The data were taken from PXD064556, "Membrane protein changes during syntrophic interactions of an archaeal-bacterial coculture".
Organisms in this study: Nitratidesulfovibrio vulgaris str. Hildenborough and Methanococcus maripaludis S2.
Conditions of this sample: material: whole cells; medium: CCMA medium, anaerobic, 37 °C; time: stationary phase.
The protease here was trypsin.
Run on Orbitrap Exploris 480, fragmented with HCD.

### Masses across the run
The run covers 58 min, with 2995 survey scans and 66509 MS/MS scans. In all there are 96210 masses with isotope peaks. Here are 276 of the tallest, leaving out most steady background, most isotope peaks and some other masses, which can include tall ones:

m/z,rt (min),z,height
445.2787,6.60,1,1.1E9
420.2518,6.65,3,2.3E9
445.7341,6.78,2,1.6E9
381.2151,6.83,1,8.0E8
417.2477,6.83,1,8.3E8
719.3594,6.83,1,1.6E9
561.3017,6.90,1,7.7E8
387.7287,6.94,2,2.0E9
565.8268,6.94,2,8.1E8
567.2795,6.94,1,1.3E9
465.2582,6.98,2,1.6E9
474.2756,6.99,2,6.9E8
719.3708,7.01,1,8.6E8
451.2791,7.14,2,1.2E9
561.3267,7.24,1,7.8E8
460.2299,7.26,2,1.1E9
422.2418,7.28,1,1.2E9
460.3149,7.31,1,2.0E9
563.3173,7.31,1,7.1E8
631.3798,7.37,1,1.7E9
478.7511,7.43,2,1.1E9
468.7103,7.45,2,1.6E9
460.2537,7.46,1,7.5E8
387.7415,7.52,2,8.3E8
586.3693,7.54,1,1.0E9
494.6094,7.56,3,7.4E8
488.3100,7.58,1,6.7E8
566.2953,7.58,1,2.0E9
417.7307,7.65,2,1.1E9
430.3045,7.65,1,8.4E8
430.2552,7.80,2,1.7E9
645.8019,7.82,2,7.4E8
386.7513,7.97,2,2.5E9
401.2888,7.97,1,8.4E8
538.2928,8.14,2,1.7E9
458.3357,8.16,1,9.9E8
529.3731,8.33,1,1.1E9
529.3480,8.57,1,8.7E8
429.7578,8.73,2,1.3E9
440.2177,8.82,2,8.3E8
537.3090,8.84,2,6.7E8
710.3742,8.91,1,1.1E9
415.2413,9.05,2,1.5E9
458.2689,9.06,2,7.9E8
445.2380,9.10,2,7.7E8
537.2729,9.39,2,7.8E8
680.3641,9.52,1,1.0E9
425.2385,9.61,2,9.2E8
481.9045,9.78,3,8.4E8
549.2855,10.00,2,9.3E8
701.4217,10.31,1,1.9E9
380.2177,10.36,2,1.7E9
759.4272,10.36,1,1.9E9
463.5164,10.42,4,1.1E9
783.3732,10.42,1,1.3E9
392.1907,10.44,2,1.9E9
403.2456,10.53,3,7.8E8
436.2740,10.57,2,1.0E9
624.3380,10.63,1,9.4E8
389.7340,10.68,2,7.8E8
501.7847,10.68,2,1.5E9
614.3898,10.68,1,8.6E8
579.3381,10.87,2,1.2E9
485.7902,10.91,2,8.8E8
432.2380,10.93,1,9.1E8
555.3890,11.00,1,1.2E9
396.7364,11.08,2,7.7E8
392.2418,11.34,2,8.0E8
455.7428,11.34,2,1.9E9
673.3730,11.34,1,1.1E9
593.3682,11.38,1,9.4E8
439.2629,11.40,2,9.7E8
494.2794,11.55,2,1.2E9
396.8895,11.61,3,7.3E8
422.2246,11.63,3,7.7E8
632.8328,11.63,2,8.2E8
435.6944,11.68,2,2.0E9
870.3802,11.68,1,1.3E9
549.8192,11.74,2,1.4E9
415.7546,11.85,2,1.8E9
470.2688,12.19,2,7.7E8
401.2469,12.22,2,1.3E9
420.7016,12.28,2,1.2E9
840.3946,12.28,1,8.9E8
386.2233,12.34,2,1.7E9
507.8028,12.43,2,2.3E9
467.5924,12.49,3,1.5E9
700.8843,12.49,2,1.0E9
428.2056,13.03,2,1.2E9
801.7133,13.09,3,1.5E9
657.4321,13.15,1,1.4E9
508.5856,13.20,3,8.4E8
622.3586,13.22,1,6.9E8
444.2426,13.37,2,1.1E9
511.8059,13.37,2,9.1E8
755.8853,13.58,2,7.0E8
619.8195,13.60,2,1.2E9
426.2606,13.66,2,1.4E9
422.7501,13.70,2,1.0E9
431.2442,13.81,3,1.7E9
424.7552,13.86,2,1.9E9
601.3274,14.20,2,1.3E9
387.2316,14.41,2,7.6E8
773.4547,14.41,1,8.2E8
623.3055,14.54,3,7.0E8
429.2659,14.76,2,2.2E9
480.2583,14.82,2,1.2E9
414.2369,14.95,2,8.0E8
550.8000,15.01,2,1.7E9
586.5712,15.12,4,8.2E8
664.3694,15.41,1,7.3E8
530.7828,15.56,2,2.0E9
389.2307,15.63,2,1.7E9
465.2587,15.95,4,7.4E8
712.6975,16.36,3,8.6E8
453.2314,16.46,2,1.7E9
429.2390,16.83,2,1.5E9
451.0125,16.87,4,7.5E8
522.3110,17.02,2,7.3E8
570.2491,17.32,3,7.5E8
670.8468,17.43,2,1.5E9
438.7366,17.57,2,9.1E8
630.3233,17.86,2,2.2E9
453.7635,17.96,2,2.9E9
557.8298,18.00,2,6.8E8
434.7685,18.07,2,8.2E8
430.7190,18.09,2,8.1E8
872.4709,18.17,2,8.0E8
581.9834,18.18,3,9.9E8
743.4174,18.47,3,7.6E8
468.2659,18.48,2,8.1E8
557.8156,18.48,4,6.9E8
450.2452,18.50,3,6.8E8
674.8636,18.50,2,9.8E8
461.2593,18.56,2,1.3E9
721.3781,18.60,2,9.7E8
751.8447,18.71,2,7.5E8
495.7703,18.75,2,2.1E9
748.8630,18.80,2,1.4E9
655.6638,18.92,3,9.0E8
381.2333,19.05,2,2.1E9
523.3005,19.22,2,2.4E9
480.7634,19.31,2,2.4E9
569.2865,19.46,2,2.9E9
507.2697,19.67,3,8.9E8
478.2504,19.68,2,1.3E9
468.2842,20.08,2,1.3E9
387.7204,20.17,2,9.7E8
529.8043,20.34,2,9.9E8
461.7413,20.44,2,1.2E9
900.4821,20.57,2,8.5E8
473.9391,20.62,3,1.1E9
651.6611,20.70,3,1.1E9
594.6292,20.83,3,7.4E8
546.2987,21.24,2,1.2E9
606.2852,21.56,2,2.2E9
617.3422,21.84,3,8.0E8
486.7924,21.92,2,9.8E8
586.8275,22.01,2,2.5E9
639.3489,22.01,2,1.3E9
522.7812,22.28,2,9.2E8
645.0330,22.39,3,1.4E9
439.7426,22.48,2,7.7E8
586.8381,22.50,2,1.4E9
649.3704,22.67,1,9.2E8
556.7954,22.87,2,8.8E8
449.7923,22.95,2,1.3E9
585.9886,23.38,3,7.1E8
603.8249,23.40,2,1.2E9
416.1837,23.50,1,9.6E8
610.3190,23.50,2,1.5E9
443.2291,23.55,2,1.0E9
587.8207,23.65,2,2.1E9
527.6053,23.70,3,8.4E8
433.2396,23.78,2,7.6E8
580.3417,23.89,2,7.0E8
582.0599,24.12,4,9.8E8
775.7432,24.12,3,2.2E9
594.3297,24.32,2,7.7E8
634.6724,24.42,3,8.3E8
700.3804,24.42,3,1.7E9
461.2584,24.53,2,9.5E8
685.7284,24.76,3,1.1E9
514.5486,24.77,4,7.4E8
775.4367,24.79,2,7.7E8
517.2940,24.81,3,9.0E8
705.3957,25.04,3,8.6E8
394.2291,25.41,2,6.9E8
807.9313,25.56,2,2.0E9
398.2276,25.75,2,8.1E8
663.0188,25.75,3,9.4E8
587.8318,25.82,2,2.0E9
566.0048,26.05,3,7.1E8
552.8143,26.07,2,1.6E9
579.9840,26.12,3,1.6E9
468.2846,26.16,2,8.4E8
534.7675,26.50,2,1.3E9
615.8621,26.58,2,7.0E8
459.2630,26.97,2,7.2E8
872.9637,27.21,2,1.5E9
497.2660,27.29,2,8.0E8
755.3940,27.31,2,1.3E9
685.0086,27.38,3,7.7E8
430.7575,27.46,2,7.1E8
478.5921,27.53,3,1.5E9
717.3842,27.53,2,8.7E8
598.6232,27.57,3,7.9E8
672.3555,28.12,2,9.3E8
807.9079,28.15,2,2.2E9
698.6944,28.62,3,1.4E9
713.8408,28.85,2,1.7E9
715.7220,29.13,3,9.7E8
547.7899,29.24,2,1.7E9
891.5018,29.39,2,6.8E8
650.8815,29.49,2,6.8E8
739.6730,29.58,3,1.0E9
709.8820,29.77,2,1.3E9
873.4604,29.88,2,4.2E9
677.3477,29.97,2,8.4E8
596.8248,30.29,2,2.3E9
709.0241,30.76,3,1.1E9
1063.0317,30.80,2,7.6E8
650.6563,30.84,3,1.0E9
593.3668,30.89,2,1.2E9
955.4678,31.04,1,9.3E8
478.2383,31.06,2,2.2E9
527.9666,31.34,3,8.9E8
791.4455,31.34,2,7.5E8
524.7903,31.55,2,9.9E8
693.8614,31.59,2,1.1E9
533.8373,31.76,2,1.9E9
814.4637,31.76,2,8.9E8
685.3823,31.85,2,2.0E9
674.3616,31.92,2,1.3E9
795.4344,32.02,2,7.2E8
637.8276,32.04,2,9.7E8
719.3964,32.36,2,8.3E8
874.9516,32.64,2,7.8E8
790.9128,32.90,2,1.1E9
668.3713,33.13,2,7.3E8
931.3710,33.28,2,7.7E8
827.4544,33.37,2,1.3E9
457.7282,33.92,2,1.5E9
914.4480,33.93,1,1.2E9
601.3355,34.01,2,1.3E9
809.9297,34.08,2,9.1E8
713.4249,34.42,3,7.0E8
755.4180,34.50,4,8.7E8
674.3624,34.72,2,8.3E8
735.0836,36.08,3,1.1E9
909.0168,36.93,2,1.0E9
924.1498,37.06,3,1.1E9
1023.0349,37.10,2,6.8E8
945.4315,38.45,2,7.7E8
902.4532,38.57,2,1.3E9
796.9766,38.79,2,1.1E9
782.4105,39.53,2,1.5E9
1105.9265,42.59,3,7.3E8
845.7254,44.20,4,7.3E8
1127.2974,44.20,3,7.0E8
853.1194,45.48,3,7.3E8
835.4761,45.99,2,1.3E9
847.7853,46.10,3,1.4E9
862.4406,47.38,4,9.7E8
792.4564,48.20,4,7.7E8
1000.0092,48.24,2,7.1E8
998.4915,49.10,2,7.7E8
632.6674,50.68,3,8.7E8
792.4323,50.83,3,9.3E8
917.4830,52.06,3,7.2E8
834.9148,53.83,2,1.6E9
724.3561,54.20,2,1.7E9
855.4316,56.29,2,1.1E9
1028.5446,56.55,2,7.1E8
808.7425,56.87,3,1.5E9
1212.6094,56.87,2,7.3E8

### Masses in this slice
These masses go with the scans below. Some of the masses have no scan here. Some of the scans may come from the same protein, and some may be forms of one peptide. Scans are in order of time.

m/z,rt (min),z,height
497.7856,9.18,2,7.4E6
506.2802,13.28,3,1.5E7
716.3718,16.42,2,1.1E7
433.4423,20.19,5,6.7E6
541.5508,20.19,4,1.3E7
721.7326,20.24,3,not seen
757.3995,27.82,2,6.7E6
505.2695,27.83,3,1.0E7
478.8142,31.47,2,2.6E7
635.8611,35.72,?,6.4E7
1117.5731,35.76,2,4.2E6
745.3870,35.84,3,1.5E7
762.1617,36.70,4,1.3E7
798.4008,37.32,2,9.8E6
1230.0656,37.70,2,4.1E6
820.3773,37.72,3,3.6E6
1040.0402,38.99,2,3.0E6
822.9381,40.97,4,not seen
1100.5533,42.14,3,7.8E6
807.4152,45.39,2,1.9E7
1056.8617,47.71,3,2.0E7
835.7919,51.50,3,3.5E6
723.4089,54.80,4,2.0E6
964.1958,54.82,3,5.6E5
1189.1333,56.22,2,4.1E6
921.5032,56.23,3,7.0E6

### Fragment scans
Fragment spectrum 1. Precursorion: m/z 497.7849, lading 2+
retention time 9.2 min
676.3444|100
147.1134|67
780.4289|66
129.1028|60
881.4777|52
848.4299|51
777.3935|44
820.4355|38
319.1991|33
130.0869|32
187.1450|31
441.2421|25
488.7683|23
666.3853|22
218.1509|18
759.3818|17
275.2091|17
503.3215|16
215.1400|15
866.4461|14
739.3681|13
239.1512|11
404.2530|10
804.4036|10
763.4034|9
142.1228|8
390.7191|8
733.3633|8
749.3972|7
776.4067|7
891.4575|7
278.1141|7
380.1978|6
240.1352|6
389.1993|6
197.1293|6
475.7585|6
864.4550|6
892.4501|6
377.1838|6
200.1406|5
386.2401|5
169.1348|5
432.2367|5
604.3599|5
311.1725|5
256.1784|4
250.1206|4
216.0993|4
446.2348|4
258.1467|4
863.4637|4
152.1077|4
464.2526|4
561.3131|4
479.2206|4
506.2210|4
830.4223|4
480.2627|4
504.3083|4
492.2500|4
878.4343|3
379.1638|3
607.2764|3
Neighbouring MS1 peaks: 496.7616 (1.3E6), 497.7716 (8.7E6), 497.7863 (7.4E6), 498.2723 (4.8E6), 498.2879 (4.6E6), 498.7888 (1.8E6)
What each peak is:
  147.1134 y1
  780.4289 y6
  129.1028 y1-18
  881.4777 y7
  130.0869 y1-17
  187.1450 a2
  441.2421 y7^2
  666.3853 y5
  275.2091 y2
  503.3215 y4
  215.1400 b2
  404.2530 y3
  763.4034 y6-17
  390.7191 y6^2
  278.1141 NY internal
  240.1352 EK-18 internal
  197.1293 b2-18
  864.4550 y7-17
  377.1838 NYV internal
  386.2401 y3-18
  432.2367 y7-18^2
  311.1725 b3-18
  250.1206 NY-28 internal
  216.0993 TN internal
  258.1467 EK internal
  863.4637 y7-18
  464.2526 a4
  492.2500 b4
  379.1638 TNY internal
ID: LTNYVEKK
Reliability: secure, 99%
Protein: Replication factor C small subunit (rfcS, Q6M044, Methanococcus maripaludis)
Probably mixed in: VRFTGDTAK [z=2] - y2 218.1509, b2 256.1784, y3 319.1991, b5 561.3131, b6 676.3444, y7 739.3681, b7 777.3935, b8 848.4299

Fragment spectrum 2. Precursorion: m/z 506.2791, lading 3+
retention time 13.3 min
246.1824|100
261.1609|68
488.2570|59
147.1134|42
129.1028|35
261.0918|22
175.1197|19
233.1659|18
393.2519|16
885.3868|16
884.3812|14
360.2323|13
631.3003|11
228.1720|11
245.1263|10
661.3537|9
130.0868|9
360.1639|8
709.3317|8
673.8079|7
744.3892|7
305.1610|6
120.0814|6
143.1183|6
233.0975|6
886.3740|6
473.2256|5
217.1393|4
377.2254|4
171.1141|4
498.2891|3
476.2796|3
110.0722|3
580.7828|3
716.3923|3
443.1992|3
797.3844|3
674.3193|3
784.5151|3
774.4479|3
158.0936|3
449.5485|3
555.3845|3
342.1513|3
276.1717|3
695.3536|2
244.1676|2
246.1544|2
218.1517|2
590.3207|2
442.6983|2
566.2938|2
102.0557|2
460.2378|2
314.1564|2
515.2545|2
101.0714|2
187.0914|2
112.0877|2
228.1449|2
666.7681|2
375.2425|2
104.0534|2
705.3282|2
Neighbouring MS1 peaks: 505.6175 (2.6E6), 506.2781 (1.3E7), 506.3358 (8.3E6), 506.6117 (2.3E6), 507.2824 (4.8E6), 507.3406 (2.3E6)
What each peak is: none
ID: unknown

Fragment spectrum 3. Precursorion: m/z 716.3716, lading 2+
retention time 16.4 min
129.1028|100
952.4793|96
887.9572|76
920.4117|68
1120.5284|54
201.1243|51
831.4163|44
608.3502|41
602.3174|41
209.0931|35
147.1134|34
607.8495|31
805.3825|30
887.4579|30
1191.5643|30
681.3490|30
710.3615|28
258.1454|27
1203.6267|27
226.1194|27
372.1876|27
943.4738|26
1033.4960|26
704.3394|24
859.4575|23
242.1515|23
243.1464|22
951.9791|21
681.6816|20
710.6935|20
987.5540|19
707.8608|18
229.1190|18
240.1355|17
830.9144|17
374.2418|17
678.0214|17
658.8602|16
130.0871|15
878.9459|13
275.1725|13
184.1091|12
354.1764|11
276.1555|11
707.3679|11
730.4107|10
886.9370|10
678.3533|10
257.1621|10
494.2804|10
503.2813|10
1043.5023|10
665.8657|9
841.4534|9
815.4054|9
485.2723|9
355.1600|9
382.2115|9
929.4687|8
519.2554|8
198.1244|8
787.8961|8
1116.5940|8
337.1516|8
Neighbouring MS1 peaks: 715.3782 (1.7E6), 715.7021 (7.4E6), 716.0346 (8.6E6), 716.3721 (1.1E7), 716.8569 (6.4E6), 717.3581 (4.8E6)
What each peak is:
  129.1028 y1-18
  201.1243 a2
  602.3174 y10^2
  147.1134 y1
  258.1454 y2-18
  1203.6267 y10
  372.1876 KEN internal
  859.4575 y7
  987.5540 y8
  707.8608 precursor-17^2
  229.1190 b2
  658.8602 y11^2
  130.0871 y1-17
  354.1764 KEN-18 internal
  276.1555 y2
  707.3679 precursor-18^2
  730.4107 y6
  494.2804 y8^2
  503.2813 y4
  1043.5023 b9
  841.4534 y7-18
  485.2723 y4-18
  929.4687 b8
  1116.5940 y9
ID: DISEKENLNLEK
Reliability: secure, 99%
Protein: Replication factor C small subunit (rfcS, Q6M044, Methanococcus maripaludis)

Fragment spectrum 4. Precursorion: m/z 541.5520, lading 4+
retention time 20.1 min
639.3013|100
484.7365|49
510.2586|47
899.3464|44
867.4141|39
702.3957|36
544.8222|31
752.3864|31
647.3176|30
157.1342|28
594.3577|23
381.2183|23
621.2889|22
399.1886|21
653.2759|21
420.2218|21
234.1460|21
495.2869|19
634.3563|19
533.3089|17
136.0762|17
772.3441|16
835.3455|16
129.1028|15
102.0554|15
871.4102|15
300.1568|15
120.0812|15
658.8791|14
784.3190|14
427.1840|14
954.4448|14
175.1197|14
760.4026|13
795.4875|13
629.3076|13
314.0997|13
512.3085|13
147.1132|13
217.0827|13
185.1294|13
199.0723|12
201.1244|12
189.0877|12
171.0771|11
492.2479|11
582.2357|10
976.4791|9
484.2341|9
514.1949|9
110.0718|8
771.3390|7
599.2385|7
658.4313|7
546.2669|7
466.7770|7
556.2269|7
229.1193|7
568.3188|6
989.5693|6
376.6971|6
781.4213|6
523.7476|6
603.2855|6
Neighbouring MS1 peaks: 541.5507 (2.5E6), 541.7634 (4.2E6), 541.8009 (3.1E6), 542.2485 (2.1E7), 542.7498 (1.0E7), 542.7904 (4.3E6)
What each peak is:
  702.3957 y12^2
  544.8222 y9^2
  647.3176 b5
  594.3577 y10^2
  495.2869 y8^2
  136.0762 Y immonium
  102.0554 E immonium
  658.8791 y11^2
  175.1197 y1
  760.4026 b6
  795.4875 y6
  629.3076 b5-18
  976.4791 b8
  110.0718 H immonium
  658.4313 y5
  546.2669 b4
  466.7770 y7^2
  989.5693 y8
ID: YRPETLSEVVGHHEIIKR
Reliability: secure, 99%
Protein: Replication factor C small subunit (rfcS, Q6M044, Methanococcus maripaludis)
Probably mixed in: EGDFTLTSGR [z=2] - y4 420.2218, y5 533.3089, y6 634.3563, y7 781.4213

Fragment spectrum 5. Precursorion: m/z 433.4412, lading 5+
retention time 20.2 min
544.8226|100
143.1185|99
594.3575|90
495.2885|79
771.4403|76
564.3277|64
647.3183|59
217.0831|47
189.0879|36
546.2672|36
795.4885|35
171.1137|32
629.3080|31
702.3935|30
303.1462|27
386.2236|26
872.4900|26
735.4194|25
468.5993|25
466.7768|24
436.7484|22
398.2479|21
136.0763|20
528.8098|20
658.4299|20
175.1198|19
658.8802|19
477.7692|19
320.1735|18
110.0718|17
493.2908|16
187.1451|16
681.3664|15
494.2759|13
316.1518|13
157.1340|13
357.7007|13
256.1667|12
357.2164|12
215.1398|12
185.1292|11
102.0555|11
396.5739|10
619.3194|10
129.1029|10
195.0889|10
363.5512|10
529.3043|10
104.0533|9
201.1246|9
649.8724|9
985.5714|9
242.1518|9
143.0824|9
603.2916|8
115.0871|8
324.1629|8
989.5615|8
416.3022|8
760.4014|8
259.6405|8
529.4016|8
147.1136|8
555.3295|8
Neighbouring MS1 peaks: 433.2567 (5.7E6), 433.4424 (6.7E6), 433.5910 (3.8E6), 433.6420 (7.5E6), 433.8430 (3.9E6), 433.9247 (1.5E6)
The same neutral mass as scan 4, in a different charge state and at about the same time. Shared peaks include that scan's y6, y7^2, y8, y8^2, y9^2, y10^2, y11^2 and y12^2.
What each peak is:
  544.8226 y9^2
  594.3575 y10^2
  495.2885 y8^2
  647.3183 b5
  217.0831 SE internal
  189.0879 SE-28 internal
  546.2672 b4
  795.4885 y6
  629.3080 b5-18
  702.3935 y12^2
  303.1462 b2-17
  468.5993 y12^3
  466.7768 y7^2
  398.2479 y6^2
  136.0763 Y immonium
  658.4299 y5
  175.1198 y1
  658.8802 y11^2
  320.1735 b2
  110.0718 H immonium
  187.1451 TL-28 internal
  316.1518 SEV internal
  256.1667 VVG internal
  215.1398 TL internal
  102.0555 E immonium
  396.5739 y10^3
  619.3194 a5
  195.0889 GH internal
  363.5512 y9^3
  201.1246 LS internal
  649.8724 y11-18^2
  324.1629 b5^2
  989.5615 y8
  416.3022 y3
  760.4014 b6
ID: YRPETLSEVVGHHEIIKR
Reliability: secure, 99%
Protein: Replication factor C small subunit (rfcS, Q6M044, Methanococcus maripaludis)
Probably mixed in: GIAALTPERIEK [z=3] - y1 147.1136, b2 171.1137, b3 242.1518, y6 771.4403, y7 872.4900, y8 985.5714

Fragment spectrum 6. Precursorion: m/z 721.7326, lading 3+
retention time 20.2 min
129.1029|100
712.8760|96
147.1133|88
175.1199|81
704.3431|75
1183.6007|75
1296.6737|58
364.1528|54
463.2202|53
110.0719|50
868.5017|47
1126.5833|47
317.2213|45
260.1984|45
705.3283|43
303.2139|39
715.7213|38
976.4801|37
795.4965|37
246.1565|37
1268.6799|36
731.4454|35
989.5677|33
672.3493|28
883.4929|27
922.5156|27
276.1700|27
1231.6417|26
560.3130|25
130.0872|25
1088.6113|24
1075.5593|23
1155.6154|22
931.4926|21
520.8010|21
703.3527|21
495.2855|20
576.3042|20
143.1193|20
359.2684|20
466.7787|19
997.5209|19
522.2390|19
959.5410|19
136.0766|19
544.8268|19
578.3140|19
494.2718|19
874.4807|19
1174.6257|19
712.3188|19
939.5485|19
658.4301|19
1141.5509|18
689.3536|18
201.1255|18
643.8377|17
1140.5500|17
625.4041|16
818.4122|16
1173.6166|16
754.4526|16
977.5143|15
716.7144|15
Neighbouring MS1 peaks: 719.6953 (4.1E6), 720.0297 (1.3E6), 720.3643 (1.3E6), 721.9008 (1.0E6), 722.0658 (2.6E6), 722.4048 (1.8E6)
Same neutral mass as scan 4, in a different charge state and at about the same time. The peaks in common include scan 4's b8, y1, y5, y6, y7^2, y8, y8^2 and y9^2.
What each peak is:
  175.1199 y1
  110.0719 H immonium
  303.2139 y2
  715.7213 precursor-18^3
  976.4801 b8
  795.4965 y6
  989.5677 y8
  922.5156 y16^2
  1231.6417 b11
  1088.6113 y9
  1075.5593 b9
  495.2855 y8^2
  466.7787 y7^2
  136.0766 Y immonium
  544.8268 y9^2
  1174.6257 b10
  658.4301 y5
ID: YRPETLSEVVGHHEIIKR
Reliability: secure, 99%
Protein: Replication factor C small subunit (rfcS, Q6M044, Methanococcus maripaludis)
Probably mixed in: LRELLEENEGIK [z=2] - y1 147.1133, y2 260.1984, y3 317.2213, b5 625.4041, y6 689.3536, b6 754.4526, b7 883.4929, b9 1126.5833, y10 1173.6166, b10 1183.6007

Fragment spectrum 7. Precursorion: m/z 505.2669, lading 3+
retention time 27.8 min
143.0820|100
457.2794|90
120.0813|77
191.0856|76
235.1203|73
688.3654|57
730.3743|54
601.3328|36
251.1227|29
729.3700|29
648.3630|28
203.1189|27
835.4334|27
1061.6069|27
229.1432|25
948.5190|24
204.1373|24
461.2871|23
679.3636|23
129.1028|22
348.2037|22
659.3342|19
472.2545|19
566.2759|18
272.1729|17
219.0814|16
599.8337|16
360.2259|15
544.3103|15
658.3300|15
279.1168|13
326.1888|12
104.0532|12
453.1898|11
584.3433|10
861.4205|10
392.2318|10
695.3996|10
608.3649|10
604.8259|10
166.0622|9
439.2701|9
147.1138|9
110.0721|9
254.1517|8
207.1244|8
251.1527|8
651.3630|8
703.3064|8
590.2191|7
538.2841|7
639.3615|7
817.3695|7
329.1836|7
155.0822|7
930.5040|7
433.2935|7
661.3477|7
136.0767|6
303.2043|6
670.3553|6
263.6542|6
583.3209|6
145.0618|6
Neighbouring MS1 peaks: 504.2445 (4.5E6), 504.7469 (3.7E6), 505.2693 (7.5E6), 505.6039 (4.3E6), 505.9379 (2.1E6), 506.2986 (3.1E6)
What each peak is:
  457.2794 y5
  120.0813 F immonium
  191.0856 a2
  235.1203 PH internal
  688.3654 y8
  601.3328 y7
  648.3630 y13^2
  835.4334 y9
  1061.6069 y11
  229.1432 y5^2
  948.5190 y10
  204.1373 y2
  461.2871 PHLL internal
  679.3636 b6
  129.1028 y1-18
  348.2037 PHL internal
  566.2759 b5
  219.0814 b2
  599.8337 y12^2
  360.2259 y4
  544.3103 y6
  104.0532 M immonium
  453.1898 b4
  147.1138 y1
  110.0721 H immonium
  254.1517 PGV internal
  207.1244 PH-28 internal
  251.1527 HL internal
  651.3630 a6
  538.2841 a5
  639.3615 y13-18^2
  155.0822 PG internal
  930.5040 y10-18
  661.3477 b6-18
  303.2043 y3
  670.3553 y8-18
  263.6542 y6-18^2
  583.3209 y7-18
  145.0618 SG internal
ID: SMPHLLFSGSPGVGK
Reliability: secure, 99%
Protein: Replication factor C small subunit (rfcS, Q6M044, Methanococcus maripaludis)

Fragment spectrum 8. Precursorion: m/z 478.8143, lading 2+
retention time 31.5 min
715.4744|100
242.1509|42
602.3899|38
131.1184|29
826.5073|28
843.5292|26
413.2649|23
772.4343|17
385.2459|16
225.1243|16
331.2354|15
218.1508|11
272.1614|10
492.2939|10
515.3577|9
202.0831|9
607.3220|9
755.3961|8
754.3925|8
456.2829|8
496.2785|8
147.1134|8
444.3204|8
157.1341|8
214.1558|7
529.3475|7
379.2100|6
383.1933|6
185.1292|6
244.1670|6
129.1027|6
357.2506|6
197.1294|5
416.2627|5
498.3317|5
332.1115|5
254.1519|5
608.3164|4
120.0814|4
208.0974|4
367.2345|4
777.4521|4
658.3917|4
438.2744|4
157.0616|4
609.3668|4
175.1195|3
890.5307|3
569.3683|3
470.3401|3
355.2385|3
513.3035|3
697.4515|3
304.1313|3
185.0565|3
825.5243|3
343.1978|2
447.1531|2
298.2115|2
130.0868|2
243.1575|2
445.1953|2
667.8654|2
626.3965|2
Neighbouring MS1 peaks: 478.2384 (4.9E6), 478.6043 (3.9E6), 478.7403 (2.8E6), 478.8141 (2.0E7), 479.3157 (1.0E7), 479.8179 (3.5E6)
What each peak is:
  715.4744 y7
  242.1509 b2
  602.3899 y6
  826.5073 y8-17
  843.5292 y8
  413.2649 y8-18^2
  385.2459 LSAL internal
  225.1243 b2-17
  331.2354 y3
  218.1508 y2
  272.1614 LSA internal
  515.3577 y5
  496.2785 b5-17
  147.1134 y1
  444.3204 y4
  157.1341 AL-28 internal
  214.1558 a2
  185.1292 AL internal
  129.1027 y1-18
  498.3317 y5-17
  254.1519 LSA-18 internal
  609.3668 b6-17
  355.2385 b3
  513.3035 b5
  825.5243 y8-18
  298.2115 ALL internal
  130.0868 y1-17
ID: IQLSALLAK
Reliability: secure, 99%
Protein: Replication factor C small subunit (rfcS, Q6M044, Methanococcus maripaludis)
Probably mixed in: SNFDIFGR [z=2] - y1 175.1195, b2 202.0831, y3 379.2100, y4 492.2939, y5 607.3220, y6 754.3925

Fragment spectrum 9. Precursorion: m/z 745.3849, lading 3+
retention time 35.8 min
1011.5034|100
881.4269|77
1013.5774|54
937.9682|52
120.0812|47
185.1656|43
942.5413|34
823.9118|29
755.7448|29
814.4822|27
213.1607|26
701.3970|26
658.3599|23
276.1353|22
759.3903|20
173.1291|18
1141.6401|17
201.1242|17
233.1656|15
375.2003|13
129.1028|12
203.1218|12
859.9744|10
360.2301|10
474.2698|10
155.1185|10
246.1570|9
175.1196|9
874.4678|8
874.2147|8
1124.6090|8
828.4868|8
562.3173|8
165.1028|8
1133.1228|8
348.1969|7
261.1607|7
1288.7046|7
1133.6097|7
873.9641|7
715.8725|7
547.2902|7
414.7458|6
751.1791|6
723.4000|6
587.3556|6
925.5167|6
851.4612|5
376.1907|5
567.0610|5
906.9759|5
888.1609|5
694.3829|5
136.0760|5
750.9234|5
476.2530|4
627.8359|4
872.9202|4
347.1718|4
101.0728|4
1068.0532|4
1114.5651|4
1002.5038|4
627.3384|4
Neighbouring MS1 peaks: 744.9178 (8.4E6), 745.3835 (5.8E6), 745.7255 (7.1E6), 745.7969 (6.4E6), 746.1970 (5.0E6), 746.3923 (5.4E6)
What each peak is:
  1011.5034 y18^2
  881.4269 y16^2
  937.9682 y17^2
  120.0812 F immonium
  185.1656 a2
  823.9118 y15^2
  213.1607 b2
  658.3599 y12^2
  759.3903 y14^2
  233.1656 IF-28 internal
  360.2301 b3
  175.1196 y1
  828.4868 y7
  261.1607 IF internal
  715.8725 y13^2
  414.7458 y7^2
  376.1907 FLD internal
  872.9202 y16-17^2
  101.0728 Q immonium
  1068.0532 y19^2
  1114.5651 y10-17
  1002.5038 y18-18^2
ID: VIFLDESDALTSDAQNALRR
Reliability: probable, 90%
Protein: Replication factor C small subunit (rfcS, Q6M044, Methanococcus maripaludis)
Probably mixed in: SLFQAQLNLVEAR [z=2] - b2 201.1242, y2 246.1570, y3 375.2003, y4 474.2698, b4 476.2530, b5 547.2902, y5 587.3556, y6 701.3970, y7 814.4822, y8 942.5413, y9 1013.5774, y10 1141.6401, y11 1288.7046

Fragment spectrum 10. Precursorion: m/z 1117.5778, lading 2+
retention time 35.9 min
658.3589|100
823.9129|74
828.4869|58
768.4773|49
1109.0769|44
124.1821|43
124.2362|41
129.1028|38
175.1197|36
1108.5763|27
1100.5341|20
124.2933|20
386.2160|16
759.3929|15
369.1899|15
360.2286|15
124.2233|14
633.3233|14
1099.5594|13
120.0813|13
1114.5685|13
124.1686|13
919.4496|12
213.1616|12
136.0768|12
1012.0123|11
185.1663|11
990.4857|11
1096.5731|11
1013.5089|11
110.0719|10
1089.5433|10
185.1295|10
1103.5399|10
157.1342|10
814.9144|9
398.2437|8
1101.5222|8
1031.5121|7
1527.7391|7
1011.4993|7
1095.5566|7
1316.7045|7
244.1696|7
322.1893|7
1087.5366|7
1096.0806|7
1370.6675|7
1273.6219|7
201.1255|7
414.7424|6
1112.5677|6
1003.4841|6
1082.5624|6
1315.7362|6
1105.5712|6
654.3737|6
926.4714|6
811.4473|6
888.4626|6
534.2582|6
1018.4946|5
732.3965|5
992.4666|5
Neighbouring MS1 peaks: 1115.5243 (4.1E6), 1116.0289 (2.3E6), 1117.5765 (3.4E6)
Same neutral mass as scan 9, in a different charge state and at about the same time. The peaks in common include scan 9's b2, b3, y1, y7, y12^2, y14^2, y15^2 and y18^2.
What each peak is:
  658.3589 y12^2
  823.9129 y15^2
  828.4869 y7
  1109.0769 precursor-17^2
  175.1197 y1
  1108.5763 precursor-18^2
  759.3929 y14^2
  360.2286 b3
  120.0813 F immonium
  1114.5685 y10-17
  919.4496 b8
  213.1616 b2
  185.1663 a2
  990.4857 b9
  1013.5089 y9-17
  185.1295 AL internal
  157.1342 AL-28 internal
  814.9144 y15-18^2
  1011.4993 y18^2
  1273.6219 b12-18
  1315.7362 y12
  926.4714 y8-17
  811.4473 y7-17
ID: VIFLDESDALTSDAQNALRR
Reliability: probable, 90%
Protein: Replication factor C small subunit (rfcS, Q6M044, Methanococcus maripaludis)

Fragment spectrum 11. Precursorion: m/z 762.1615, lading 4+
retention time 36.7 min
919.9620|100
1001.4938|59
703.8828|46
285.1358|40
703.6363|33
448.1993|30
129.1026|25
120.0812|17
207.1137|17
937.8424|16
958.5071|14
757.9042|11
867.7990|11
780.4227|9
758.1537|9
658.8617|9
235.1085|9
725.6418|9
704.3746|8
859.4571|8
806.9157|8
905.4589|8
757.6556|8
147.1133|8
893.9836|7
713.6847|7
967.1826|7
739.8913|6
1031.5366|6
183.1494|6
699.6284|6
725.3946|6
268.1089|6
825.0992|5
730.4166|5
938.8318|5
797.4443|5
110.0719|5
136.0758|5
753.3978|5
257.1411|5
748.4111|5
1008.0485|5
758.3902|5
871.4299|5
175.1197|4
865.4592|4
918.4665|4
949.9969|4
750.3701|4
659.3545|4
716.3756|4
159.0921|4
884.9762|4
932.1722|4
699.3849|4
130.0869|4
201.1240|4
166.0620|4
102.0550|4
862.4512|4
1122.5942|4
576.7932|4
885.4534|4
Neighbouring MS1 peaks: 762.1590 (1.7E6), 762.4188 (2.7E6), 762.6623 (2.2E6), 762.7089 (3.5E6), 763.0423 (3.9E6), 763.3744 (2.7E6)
Relative to scan 3, the neutral mass is about 1613.89 Da heavier. Recurring here: scan 3's y1, y6, y7 and y11^2.
What each peak is:
  703.8828 y24^4 isotope
  703.6363 y24^4
  129.1026 y1-18
  120.0812 F immonium
  207.1137 a2
  937.8424 y24^3
  958.5071 y16^2
  757.9042 precursor-17^4
  867.7990 y22^3
  780.4227 y13^2
  758.1537 precursor-17^4 isotope
  658.8617 y11^2
  235.1085 b2
  725.6418 y25^4 isotope
  859.4571 y7
  757.6556 precursor-18^4
  147.1133 y1
  893.9836 y15^2
  967.1826 b25^3
  1031.5366 b9
  725.3946 y25^4
  825.0992 y21^3
  730.4166 y6
  748.4111 y19^3
  1008.0485 y17^2
  865.4592 b15^2
  918.4665 b8
  949.9969 y16-17^2
  716.3756 y12^2
  884.9762 y15-18^2
  130.0869 y1-17
  102.0550 E immonium
ID: FSPLKTEDLVENLKDISEKENLNLEK
Reliability: secure, 99%
Protein: Replication factor C small subunit (rfcS, Q6M044, Methanococcus maripaludis)

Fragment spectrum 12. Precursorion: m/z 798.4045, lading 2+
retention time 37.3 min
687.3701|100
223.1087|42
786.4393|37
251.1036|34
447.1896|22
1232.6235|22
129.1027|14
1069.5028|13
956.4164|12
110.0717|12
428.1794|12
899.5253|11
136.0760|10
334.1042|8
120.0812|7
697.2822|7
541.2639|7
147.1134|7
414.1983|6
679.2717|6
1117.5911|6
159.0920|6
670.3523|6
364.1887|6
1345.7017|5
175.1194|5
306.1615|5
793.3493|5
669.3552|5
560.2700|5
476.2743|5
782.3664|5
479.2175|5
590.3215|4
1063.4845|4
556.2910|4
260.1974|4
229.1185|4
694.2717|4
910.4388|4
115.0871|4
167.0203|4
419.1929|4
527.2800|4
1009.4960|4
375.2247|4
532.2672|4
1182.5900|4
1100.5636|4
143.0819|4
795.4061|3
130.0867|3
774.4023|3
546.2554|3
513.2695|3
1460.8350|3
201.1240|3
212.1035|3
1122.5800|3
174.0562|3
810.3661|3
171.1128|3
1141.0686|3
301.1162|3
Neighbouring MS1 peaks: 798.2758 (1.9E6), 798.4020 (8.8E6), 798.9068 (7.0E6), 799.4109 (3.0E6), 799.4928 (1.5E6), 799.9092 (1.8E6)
What each peak is:
  1069.5028 y9
  956.4164 y8
  136.0760 Y immonium
  414.1983 b5
  175.1194 y1
  306.1615 y2
  793.3493 y7
  694.2717 y6
  527.2800 b6
  1182.5900 y10
  1100.5636 b11-18
ID: GGIDAIIYVSEGDMR
Reliability: probable, 90%
Protein: Replication factor C small subunit (rfcS, Q6M044, Methanococcus maripaludis)

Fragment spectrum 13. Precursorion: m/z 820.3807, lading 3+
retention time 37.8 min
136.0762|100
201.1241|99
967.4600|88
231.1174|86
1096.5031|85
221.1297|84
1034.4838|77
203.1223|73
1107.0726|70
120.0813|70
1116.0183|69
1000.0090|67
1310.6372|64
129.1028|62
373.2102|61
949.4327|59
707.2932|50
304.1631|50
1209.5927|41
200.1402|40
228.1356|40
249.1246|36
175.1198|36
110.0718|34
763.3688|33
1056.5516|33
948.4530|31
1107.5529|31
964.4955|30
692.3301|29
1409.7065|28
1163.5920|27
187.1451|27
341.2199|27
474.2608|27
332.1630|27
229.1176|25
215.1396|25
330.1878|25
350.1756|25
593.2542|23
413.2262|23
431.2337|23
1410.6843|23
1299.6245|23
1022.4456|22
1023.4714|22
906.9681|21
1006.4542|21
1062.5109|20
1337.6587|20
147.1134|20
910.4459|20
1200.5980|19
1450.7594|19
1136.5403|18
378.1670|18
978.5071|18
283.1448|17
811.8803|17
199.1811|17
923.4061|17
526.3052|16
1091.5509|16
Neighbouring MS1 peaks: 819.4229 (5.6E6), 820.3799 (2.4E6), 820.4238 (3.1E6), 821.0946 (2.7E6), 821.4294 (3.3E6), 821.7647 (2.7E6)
What each peak is:
  136.0762 Y immonium
  201.1241 a2
  1034.4838 y17^2
  120.0813 F immonium
  1116.0183 y18^2
  949.4327 y8
  707.2932 y6
  304.1631 y2
  1209.5927 y10
  175.1198 y1
  948.4530 y15^2
  229.1176 b2
  593.2542 y5
  1062.5109 y9
ID: DLYGDTWRENFLELNSSDER
Reliability: secure, 99%
Protein: Replication factor C small subunit (rfcS, Q6M044, Methanococcus maripaludis)

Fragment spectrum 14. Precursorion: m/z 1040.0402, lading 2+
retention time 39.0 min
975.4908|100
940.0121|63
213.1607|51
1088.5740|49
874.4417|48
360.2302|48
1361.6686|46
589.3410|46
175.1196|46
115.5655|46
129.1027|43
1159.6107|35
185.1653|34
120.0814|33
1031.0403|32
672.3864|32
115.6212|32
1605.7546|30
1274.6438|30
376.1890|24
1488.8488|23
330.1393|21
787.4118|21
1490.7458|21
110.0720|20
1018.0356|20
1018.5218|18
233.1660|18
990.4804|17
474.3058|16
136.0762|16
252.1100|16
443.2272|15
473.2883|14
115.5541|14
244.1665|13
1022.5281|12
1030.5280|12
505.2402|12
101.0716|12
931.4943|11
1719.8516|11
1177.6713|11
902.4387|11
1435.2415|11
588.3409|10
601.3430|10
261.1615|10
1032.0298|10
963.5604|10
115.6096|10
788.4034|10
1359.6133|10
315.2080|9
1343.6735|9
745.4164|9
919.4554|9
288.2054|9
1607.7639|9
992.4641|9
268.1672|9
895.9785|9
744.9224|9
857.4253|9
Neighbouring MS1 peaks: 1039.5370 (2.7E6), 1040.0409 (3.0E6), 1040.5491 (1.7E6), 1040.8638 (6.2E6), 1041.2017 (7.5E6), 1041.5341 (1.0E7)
What each peak is:
  975.4908 y9
  213.1607 b2
  1088.5740 y10
  874.4417 y8
  360.2302 b3
  1361.6686 y13
  589.3410 b5 isotope
  175.1196 y1
  1159.6107 y11
  185.1653 a2
  120.0814 F immonium
  672.3864 y6
  1605.7546 b15
  1274.6438 y12
  376.1890 FLD internal
  787.4118 y7
  233.1660 IF-28 internal
  990.4804 b9
  473.2883 y4
  1030.5280 precursor-18^2
  101.0716 Q immonium
  588.3409 b5
  601.3430 y5
  261.1615 IF internal
  1343.6735 y13-18
  919.4554 b8
  288.2054 y2
  857.4253 y8-17
ID: VIFLDESDALTSDAQNALR with an M+1 precursor
Reliability: secure, 99%
Protein: Replication factor C small subunit (rfcS, Q6M044, Methanococcus maripaludis)

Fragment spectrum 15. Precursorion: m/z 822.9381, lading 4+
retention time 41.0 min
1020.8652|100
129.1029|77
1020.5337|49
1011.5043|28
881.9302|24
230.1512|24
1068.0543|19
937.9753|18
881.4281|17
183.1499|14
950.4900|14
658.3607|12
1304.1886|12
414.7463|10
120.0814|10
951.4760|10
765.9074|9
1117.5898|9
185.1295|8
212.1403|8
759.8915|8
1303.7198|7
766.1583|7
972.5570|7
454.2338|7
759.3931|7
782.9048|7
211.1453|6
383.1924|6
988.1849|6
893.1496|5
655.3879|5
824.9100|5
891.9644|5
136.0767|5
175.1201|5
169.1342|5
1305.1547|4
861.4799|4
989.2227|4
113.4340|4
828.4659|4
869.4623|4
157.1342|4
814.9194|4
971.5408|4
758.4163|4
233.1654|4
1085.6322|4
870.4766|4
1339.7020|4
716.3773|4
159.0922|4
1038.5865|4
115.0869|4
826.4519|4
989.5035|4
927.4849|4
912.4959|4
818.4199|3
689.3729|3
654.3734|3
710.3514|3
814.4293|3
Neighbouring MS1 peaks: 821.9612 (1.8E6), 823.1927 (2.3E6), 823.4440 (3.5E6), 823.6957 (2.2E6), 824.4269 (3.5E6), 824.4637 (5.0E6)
Relative to scan 10, the neutral mass is about 1054.58 Da heavier. Shared peaks include that scan's y1, y12^2, y14^2 and y18^2.
What each peak is:
  1020.8652 y28^3 isotope
  1020.5337 y28^3
  1011.5043 y18^2
  881.9302 y16^2 isotope
  230.1512 b2
  1068.0543 y19^2
  937.9753 y17^2
  881.4281 y16^2
  950.4900 y26^3
  658.3607 y12^2
  414.7463 y7^2
  120.0814 F immonium
  1117.5898 y20^2
  212.1403 b2-18
  759.8915 y14^2 isotope
  454.2338 PIGDA internal
  759.3931 y14^2
  383.1924 PIGD internal
  988.1849 y27^3
  893.1496 y24^3
  175.1201 y1
  869.4623 y23^3
ID: TKPIGDAPFKVIFLDESDALTSDAQNALRR
Reliability: secure, 99%
Protein: Replication factor C small subunit (rfcS, Q6M044, Methanococcus maripaludis)

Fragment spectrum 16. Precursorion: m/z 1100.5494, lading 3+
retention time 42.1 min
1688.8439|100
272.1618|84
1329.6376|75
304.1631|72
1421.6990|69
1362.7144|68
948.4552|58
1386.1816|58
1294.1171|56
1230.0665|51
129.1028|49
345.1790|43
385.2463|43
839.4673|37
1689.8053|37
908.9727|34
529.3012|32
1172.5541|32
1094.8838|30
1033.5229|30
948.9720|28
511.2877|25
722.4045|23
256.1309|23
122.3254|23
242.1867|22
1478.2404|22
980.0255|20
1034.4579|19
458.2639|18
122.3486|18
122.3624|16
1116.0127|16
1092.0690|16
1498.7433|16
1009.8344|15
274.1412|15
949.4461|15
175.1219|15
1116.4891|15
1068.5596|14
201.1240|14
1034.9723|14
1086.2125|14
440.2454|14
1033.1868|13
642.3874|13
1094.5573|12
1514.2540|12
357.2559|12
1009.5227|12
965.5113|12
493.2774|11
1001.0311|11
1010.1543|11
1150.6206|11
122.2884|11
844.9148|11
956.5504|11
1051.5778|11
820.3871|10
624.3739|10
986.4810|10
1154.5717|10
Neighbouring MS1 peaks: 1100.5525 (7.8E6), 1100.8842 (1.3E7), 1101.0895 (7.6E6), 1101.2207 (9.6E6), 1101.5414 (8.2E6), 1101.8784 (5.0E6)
Compared with scan 13, this peptide measures about 840.51 Da heavier. The peaks in common include that scan's y1, y2, y15^2 and y18^2.
What each peak is:
  1329.6376 y22^2
  304.1631 y2
  1421.6990 y24^2
  948.4552 y15^2
  1386.1816 y23^2
  1294.1171 y21^2
  1230.0665 y20^2
  345.1790 b4
  529.3012 b6
  1172.5541 y19^2
  1094.8838 precursor-17^3
  1033.5229 y27^3 isotope
  511.2877 b6-18
  256.1309 b3-18
  1478.2404 y25^2
  458.2639 b5
  1116.0127 y18^2
  1498.7433 b27^2
  274.1412 b3
  175.1219 y1
  1033.1868 y27^3
  642.3874 b7
  1094.5573 precursor-18^3
  956.5504 b10
  820.3871 y7
  624.3739 b7-18
ID: TTAALALAKDLYGDTWRENFLELNSSDER
Reliability: secure, 99%
Protein: Replication factor C small subunit (rfcS, Q6M044, Methanococcus maripaludis)
Probably mixed in: SLALKPNDPDVITDLGVMFR [z=2] - b2 201.1240, b3 272.1618, b4 385.2463, y6 722.4045, b8 839.4673, b11 1150.6206, y12 1362.7144, y15 1688.8439

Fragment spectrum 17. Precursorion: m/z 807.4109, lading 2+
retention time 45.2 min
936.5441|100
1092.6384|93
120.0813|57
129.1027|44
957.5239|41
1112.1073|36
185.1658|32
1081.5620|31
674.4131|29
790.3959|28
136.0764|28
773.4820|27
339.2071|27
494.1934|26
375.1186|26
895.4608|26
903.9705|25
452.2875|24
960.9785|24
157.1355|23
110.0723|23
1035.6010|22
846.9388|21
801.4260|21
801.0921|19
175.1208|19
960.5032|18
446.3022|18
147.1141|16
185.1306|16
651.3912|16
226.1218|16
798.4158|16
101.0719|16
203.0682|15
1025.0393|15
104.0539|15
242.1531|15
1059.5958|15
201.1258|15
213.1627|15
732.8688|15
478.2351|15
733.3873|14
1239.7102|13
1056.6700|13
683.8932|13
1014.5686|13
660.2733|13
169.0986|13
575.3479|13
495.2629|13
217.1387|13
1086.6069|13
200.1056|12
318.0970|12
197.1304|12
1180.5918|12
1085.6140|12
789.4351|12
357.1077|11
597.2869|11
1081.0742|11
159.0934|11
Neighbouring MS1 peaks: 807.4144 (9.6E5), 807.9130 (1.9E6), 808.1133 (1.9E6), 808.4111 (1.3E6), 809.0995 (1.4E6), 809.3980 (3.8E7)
What each peak is:
  936.5441 y8
  1092.6384 y10
  120.0813 F immonium
  129.1027 y1-18
  674.4131 y6
  136.0764 Y immonium
  773.4820 y7
  375.1186 b4
  446.3022 y4
  147.1141 y1
  798.4158 precursor-18^2
  203.0682 b2
  1239.7102 y11
  660.2733 b7-18
  575.3479 y5
  318.0970 b3
  357.1077 b4-18
ID: SDDGFGVYVVESLVK
Reliability: secure, 99%
Protein: Hydrogen uptake protein:Hydrogenase maturation protease HycI (MMP1185, Q6LY08, Methanococcus maripaludis)

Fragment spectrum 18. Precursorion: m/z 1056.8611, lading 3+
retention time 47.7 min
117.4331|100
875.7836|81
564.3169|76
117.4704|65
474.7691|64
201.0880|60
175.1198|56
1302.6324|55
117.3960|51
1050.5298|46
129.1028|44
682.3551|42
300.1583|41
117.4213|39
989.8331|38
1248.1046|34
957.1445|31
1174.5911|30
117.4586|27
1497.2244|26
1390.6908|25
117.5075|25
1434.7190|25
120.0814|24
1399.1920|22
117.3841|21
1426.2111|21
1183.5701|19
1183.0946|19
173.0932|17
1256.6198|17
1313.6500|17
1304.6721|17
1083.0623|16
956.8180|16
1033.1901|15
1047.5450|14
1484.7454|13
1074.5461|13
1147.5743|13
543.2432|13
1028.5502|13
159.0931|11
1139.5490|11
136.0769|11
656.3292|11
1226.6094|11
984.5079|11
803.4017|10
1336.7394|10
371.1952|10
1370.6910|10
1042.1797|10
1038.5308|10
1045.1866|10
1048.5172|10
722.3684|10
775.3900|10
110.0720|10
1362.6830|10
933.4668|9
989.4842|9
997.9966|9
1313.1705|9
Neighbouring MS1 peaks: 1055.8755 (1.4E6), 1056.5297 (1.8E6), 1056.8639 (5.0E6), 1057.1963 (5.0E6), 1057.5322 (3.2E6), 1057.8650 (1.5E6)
What each peak is: none
ID: unknown

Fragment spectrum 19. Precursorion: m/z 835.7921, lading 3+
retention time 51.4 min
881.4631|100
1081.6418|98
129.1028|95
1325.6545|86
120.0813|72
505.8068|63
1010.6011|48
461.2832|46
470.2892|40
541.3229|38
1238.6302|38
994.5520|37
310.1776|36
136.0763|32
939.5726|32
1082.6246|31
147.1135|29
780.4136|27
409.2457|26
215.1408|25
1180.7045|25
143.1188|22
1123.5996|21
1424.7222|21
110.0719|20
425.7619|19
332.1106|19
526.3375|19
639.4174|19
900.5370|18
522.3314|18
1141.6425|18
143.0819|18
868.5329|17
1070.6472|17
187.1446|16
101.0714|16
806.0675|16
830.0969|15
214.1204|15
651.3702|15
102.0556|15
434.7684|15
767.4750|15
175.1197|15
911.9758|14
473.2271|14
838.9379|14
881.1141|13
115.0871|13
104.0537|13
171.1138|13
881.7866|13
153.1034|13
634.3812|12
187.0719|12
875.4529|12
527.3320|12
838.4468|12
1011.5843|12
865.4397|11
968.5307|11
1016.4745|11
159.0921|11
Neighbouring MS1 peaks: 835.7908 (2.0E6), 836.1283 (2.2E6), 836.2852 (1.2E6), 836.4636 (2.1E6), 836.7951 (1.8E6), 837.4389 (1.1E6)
What each peak is:
  881.4631 y7
  1081.6418 b11
  129.1028 y1-18
  1325.6545 y11
  505.8068 b10^2
  1010.6011 b10
  461.2832 b9-18^2
  470.2892 b9^2
  541.3229 b11^2
  1238.6302 y10
  994.5520 y8
  310.1776 y2
  136.0763 Y immonium
  939.5726 b9
  147.1135 y1
  780.4136 y6
  409.2457 y3
  215.1408 IT internal
  1180.7045 b12
  143.1188 AV-28 internal
  1123.5996 y9
  1424.7222 y12
  425.7619 b8-18^2
  332.1106 SDE internal
  526.3375 b5
  639.4174 b6
  522.3314 y4
  143.0819 AA internal
  868.5329 b8
  187.1446 IT-28 internal
  101.0714 Q immonium
  214.1204 NV internal
  651.3702 y5
  102.0556 E immonium
  434.7684 b8^2
  767.4750 b7
  473.2271 EITE internal
  115.0871 AA-28 internal
  171.1138 AV internal
  634.3812 b13^2
ID: KAINVLQTAAAVSDEITEEIVYK
Reliability: secure, 99%
Protein: Replication factor C small subunit (rfcS, Q6M044, Methanococcus maripaludis)

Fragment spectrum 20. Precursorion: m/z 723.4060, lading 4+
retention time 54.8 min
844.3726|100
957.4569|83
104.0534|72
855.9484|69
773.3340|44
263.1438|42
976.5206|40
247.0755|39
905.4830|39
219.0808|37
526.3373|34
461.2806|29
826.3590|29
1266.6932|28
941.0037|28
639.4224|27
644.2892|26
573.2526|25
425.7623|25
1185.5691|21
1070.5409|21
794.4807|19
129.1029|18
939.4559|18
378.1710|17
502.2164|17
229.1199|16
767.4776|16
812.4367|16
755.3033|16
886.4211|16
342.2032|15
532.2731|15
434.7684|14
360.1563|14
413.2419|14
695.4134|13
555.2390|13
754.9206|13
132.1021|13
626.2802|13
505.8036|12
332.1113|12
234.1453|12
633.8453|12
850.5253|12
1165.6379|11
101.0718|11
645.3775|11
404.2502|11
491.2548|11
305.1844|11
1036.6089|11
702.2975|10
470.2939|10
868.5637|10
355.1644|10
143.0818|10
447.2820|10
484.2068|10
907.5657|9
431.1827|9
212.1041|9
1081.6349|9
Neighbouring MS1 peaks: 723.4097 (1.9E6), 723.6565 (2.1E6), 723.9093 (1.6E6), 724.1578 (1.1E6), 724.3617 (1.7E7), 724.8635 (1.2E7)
Relative to scan 19, this peptide measures about 385.24 Da heavier. Recurring here: scan 19's b5, b6, b7, b8^2, b9^2, b10^2 and b11. Shifted by that mass: that scan's y2 to 695.4134 (y6 here), y3 to 794.4807 (y7 here), y4 to 907.5657 (y8 here), y5 to 1036.6089 (y9 here), y6 to 1165.6379 (y10 here).
What each peak is:
  855.9484 y15^2
  976.5206 y18^2
  905.4830 y16^2
  526.3373 b5
  461.2806 b9-18^2
  1266.6932 y11
  941.0037 y17^2
  639.4224 b6
  425.7623 b8-18^2
  794.4807 y7
  129.1029 y1-18
  767.4776 b7
  812.4367 y14^2
  342.2032 EIV internal
  434.7684 b8^2
  695.4134 y6
  754.9206 y13^2
  505.8036 b10^2
  332.1113 SDE internal
  234.1453 y2
  633.8453 y11^2
  850.5253 b8-18
  1165.6379 y10
  101.0718 Q immonium
  404.2502 y4
  305.1844 y3
  1036.6089 y9
  470.2939 b9^2
  907.5657 y8
  431.1827 VSDE internal
  1081.6349 b11
ID: KAINVLQTAAAVSDEITEEIVYKVASK
Reliability: secure, 99%
Protein: Replication factor C small subunit (rfcS, Q6M044, Methanococcus maripaludis)
Probably mixed in: AATEEAAEALIDML [z=2] - y1 132.1021, b2 143.0818, y2 263.1438, y3 378.1710, y4 491.2548, b5 502.2164, b6 573.2526, b7 644.2892, b8 773.3340, b9 844.3726, b10 957.4569, b11 1070.5409, b12 1185.5691

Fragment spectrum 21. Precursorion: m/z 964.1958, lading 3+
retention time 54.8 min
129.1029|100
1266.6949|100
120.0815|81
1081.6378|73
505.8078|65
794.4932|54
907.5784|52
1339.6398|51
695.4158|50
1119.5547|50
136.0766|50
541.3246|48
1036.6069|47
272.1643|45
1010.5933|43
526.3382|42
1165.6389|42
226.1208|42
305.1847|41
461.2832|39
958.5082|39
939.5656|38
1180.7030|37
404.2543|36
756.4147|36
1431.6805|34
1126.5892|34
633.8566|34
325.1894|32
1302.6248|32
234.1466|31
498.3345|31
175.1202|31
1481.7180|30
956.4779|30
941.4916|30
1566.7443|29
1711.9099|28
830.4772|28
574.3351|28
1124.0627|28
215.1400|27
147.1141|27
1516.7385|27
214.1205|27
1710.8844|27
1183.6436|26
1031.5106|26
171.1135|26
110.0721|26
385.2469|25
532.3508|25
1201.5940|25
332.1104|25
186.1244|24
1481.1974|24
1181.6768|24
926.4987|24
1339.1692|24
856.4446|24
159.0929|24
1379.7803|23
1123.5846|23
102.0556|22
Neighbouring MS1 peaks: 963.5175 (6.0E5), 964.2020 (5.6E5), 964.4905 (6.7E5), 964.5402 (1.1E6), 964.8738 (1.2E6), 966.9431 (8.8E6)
Same neutral mass as scan 20, at another charge and at about the same time. Recurring here: scan 20's y4, y6, y7, y8, y9, y10, y11 and y11^2.
What each peak is:
  129.1029 y1-18
  1266.6949 y11
  1081.6378 b11
  505.8078 b10^2
  794.4932 y7
  907.5784 y8
  695.4158 y6
  136.0766 Y immonium
  541.3246 b11^2
  1036.6069 y9
  1010.5933 b10
  526.3382 b5
  1165.6389 y10
  305.1847 y3
  461.2832 b9-18^2
  958.5082 precursor-17^3
  939.5656 b9
  1180.7030 b12
  404.2543 y4
  756.4147 b15^2
  1126.5892 y21^2
  633.8566 y11^2
  234.1466 y2
  574.3351 y10-18^2
  215.1400 IT internal
  147.1141 y1
  214.1205 NV internal
  1710.8844 y15
  171.1135 AV internal
  532.3508 y5
  332.1104 SDE internal
  186.1244 NV-28 internal
  1379.7803 y12
  102.0556 E immonium
ID: KAINVLQTAAAVSDEITEEIVYKVASK
Reliability: probable, 90%
Protein: Replication factor C small subunit (rfcS, Q6M044, Methanococcus maripaludis)

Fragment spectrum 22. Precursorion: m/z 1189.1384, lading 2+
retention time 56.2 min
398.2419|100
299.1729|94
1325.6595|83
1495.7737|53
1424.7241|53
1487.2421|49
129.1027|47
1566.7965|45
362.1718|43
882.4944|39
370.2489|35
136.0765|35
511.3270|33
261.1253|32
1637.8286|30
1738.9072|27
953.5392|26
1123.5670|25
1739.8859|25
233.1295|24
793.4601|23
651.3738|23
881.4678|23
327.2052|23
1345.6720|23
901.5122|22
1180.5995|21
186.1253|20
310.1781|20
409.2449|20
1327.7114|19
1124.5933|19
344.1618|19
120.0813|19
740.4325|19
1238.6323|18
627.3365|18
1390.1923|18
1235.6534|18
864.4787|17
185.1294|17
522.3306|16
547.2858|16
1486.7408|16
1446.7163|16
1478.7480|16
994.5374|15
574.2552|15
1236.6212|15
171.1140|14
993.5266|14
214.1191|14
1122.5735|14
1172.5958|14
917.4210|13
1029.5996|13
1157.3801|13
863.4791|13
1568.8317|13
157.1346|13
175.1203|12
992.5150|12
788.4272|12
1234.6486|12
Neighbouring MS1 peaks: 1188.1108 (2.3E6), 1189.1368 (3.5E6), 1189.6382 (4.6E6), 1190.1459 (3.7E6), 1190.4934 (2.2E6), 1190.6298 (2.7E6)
Relative to scan 19, the neutral mass is about 128.09 Da lighter. Recurring here: scan 19's y3, y4, y5, y7, y8, y10, y11 and y12. Shifted by that mass: that scan's b5 to 398.2419 (b4 here), b6 to 511.3270 (b5 here), b8 to 740.4325 (b7 here), b11 to 953.5392 (b10 here).
What each peak is:
  398.2419 b4
  299.1729 b3
  1325.6595 y11
  1495.7737 y13
  1424.7241 y12
  129.1027 y1-18
  1566.7965 y14
  370.2489 a4
  136.0765 Y immonium
  511.3270 b5
  1637.8286 y15
  1738.9072 y16
  953.5392 b10
  793.4601 b8-18
  651.3738 y5
  881.4678 y7
  327.2052 INV internal
  186.1253 NV-28 internal
  310.1781 y2
  409.2449 y3
  740.4325 b7
  1238.6323 y10
  185.1294 b2
  522.3306 y4
  1478.7480 y13-17
  994.5374 y8
  171.1140 AV internal
  214.1191 NV internal
  157.1346 a2
ID: AINVLQTAAAVSDEITEEIVYK
Reliability: secure, 99%
Protein: Replication factor C small subunit (rfcS, Q6M044, Methanococcus maripaludis)

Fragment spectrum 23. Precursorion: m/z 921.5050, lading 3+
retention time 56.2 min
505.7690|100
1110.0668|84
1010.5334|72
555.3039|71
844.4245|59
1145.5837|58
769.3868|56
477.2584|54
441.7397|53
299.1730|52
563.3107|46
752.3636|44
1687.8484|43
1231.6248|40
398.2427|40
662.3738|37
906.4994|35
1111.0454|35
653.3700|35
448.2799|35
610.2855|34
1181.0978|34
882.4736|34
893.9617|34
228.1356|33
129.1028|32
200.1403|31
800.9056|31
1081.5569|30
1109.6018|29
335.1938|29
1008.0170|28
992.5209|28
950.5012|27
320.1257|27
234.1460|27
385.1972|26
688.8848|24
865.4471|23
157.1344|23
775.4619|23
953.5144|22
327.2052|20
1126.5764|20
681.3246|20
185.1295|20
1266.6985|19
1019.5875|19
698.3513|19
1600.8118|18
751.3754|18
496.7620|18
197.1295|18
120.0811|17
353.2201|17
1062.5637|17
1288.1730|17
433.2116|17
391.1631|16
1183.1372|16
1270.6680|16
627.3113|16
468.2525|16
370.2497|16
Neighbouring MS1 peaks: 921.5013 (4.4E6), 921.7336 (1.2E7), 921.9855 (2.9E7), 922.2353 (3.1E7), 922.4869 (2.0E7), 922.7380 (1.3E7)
Compared with scan 21, this peptide measures about 128.07 Da lighter. The peaks in common include scan 21's y2 and y11. Shifted by that mass, divided by the ion's charge: that scan's y21^2 to 1062.5637 (y20^2 here).
What each peak is:
  299.1730 b3
  398.2427 b4
  129.1028 y1-18
  234.1460 y2
  157.1344 a2
  185.1295 b2
  1266.6985 y11
  1019.5875 y9-17
  1062.5637 y20^2
  1183.1372 y22^2
  370.2497 a4
ID: AINVLQTAAAVSDEITEEIVYKVASK
Reliability: probable, 90%
Protein: Replication factor C small subunit (rfcS, Q6M044, Methanococcus maripaludis)
Probably mixed in: QVVDNAAALAGVLTAAGFDLVSGGTDNHLMLVDLTSK [z=4] - b2 228.1356, b3 327.2052, y3 335.1938, y4 448.2799, y5 563.3107, b6 627.3113, y6 662.3738, b7 698.3513, b8 769.3868, y7 775.4619, b9 882.4736, y8 906.4994, b10 953.5144, b11 1010.5334, b12 1109.6018, y15 1600.8118, y16 1687.8484

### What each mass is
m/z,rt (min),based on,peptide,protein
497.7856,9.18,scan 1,LTNYVEKK,rfcS
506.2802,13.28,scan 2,unlabelled,-
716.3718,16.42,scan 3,DISEKENLNLEK,rfcS
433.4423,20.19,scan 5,YRPETLSEVVGHHEIIKR,rfcS
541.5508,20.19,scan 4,YRPETLSEVVGHHEIIKR,rfcS
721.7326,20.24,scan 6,YRPETLSEVVGHHEIIKR,rfcS
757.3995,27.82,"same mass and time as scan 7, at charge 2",SMPHLLFSGSPGVGK,rfcS
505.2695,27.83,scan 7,SMPHLLFSGSPGVGK,rfcS
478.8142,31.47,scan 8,IQLSALLAK,rfcS
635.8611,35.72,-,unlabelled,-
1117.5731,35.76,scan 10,VIFLDESDALTSDAQNALRR,rfcS
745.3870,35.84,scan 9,VIFLDESDALTSDAQNALRR,rfcS
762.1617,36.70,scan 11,FSPLKTEDLVENLKDISEKENLNLEK,rfcS
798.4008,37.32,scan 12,GGIDAIIYVSEGDMR,rfcS
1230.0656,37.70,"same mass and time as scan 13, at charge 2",DLYGDTWRENFLELNSSDER,rfcS
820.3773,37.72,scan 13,DLYGDTWRENFLELNSSDER,rfcS
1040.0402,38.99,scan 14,VIFLDESDALTSDAQNALR with an M+1 precursor,rfcS
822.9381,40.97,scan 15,TKPIGDAPFKVIFLDESDALTSDAQNALRR,rfcS
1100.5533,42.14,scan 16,TTAALALAKDLYGDTWRENFLELNSSDER,rfcS
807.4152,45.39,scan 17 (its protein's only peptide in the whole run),SDDGFGVYVVESLVK,Hydrogen uptake protein:Hydrogenase maturation protease HycI (Q6LY08) (rests on one peptide)
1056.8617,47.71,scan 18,unlabelled,-
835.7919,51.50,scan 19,KAINVLQTAAAVSDEITEEIVYK,rfcS
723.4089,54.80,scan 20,KAINVLQTAAAVSDEITEEIVYKVASK,rfcS
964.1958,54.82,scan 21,KAINVLQTAAAVSDEITEEIVYKVASK,rfcS
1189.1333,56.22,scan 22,AINVLQTAAAVSDEITEEIVYK,rfcS
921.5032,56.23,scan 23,AINVLQTAAAVSDEITEEIVYKVASK,rfcS

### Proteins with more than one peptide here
- Scans 1, 3, 4, 5, 6, 7, 8, 9, 10, 11, 12, 13, 14, 15, 16, 19, 20, 21, 22 and 23: 16 peptides of Replication factor C small subunit (rfcS, Q6M044, Methanococcus maripaludis). These scans cover residues 9-78, 93-122, 156-223 and 302-310 of its 315 residues.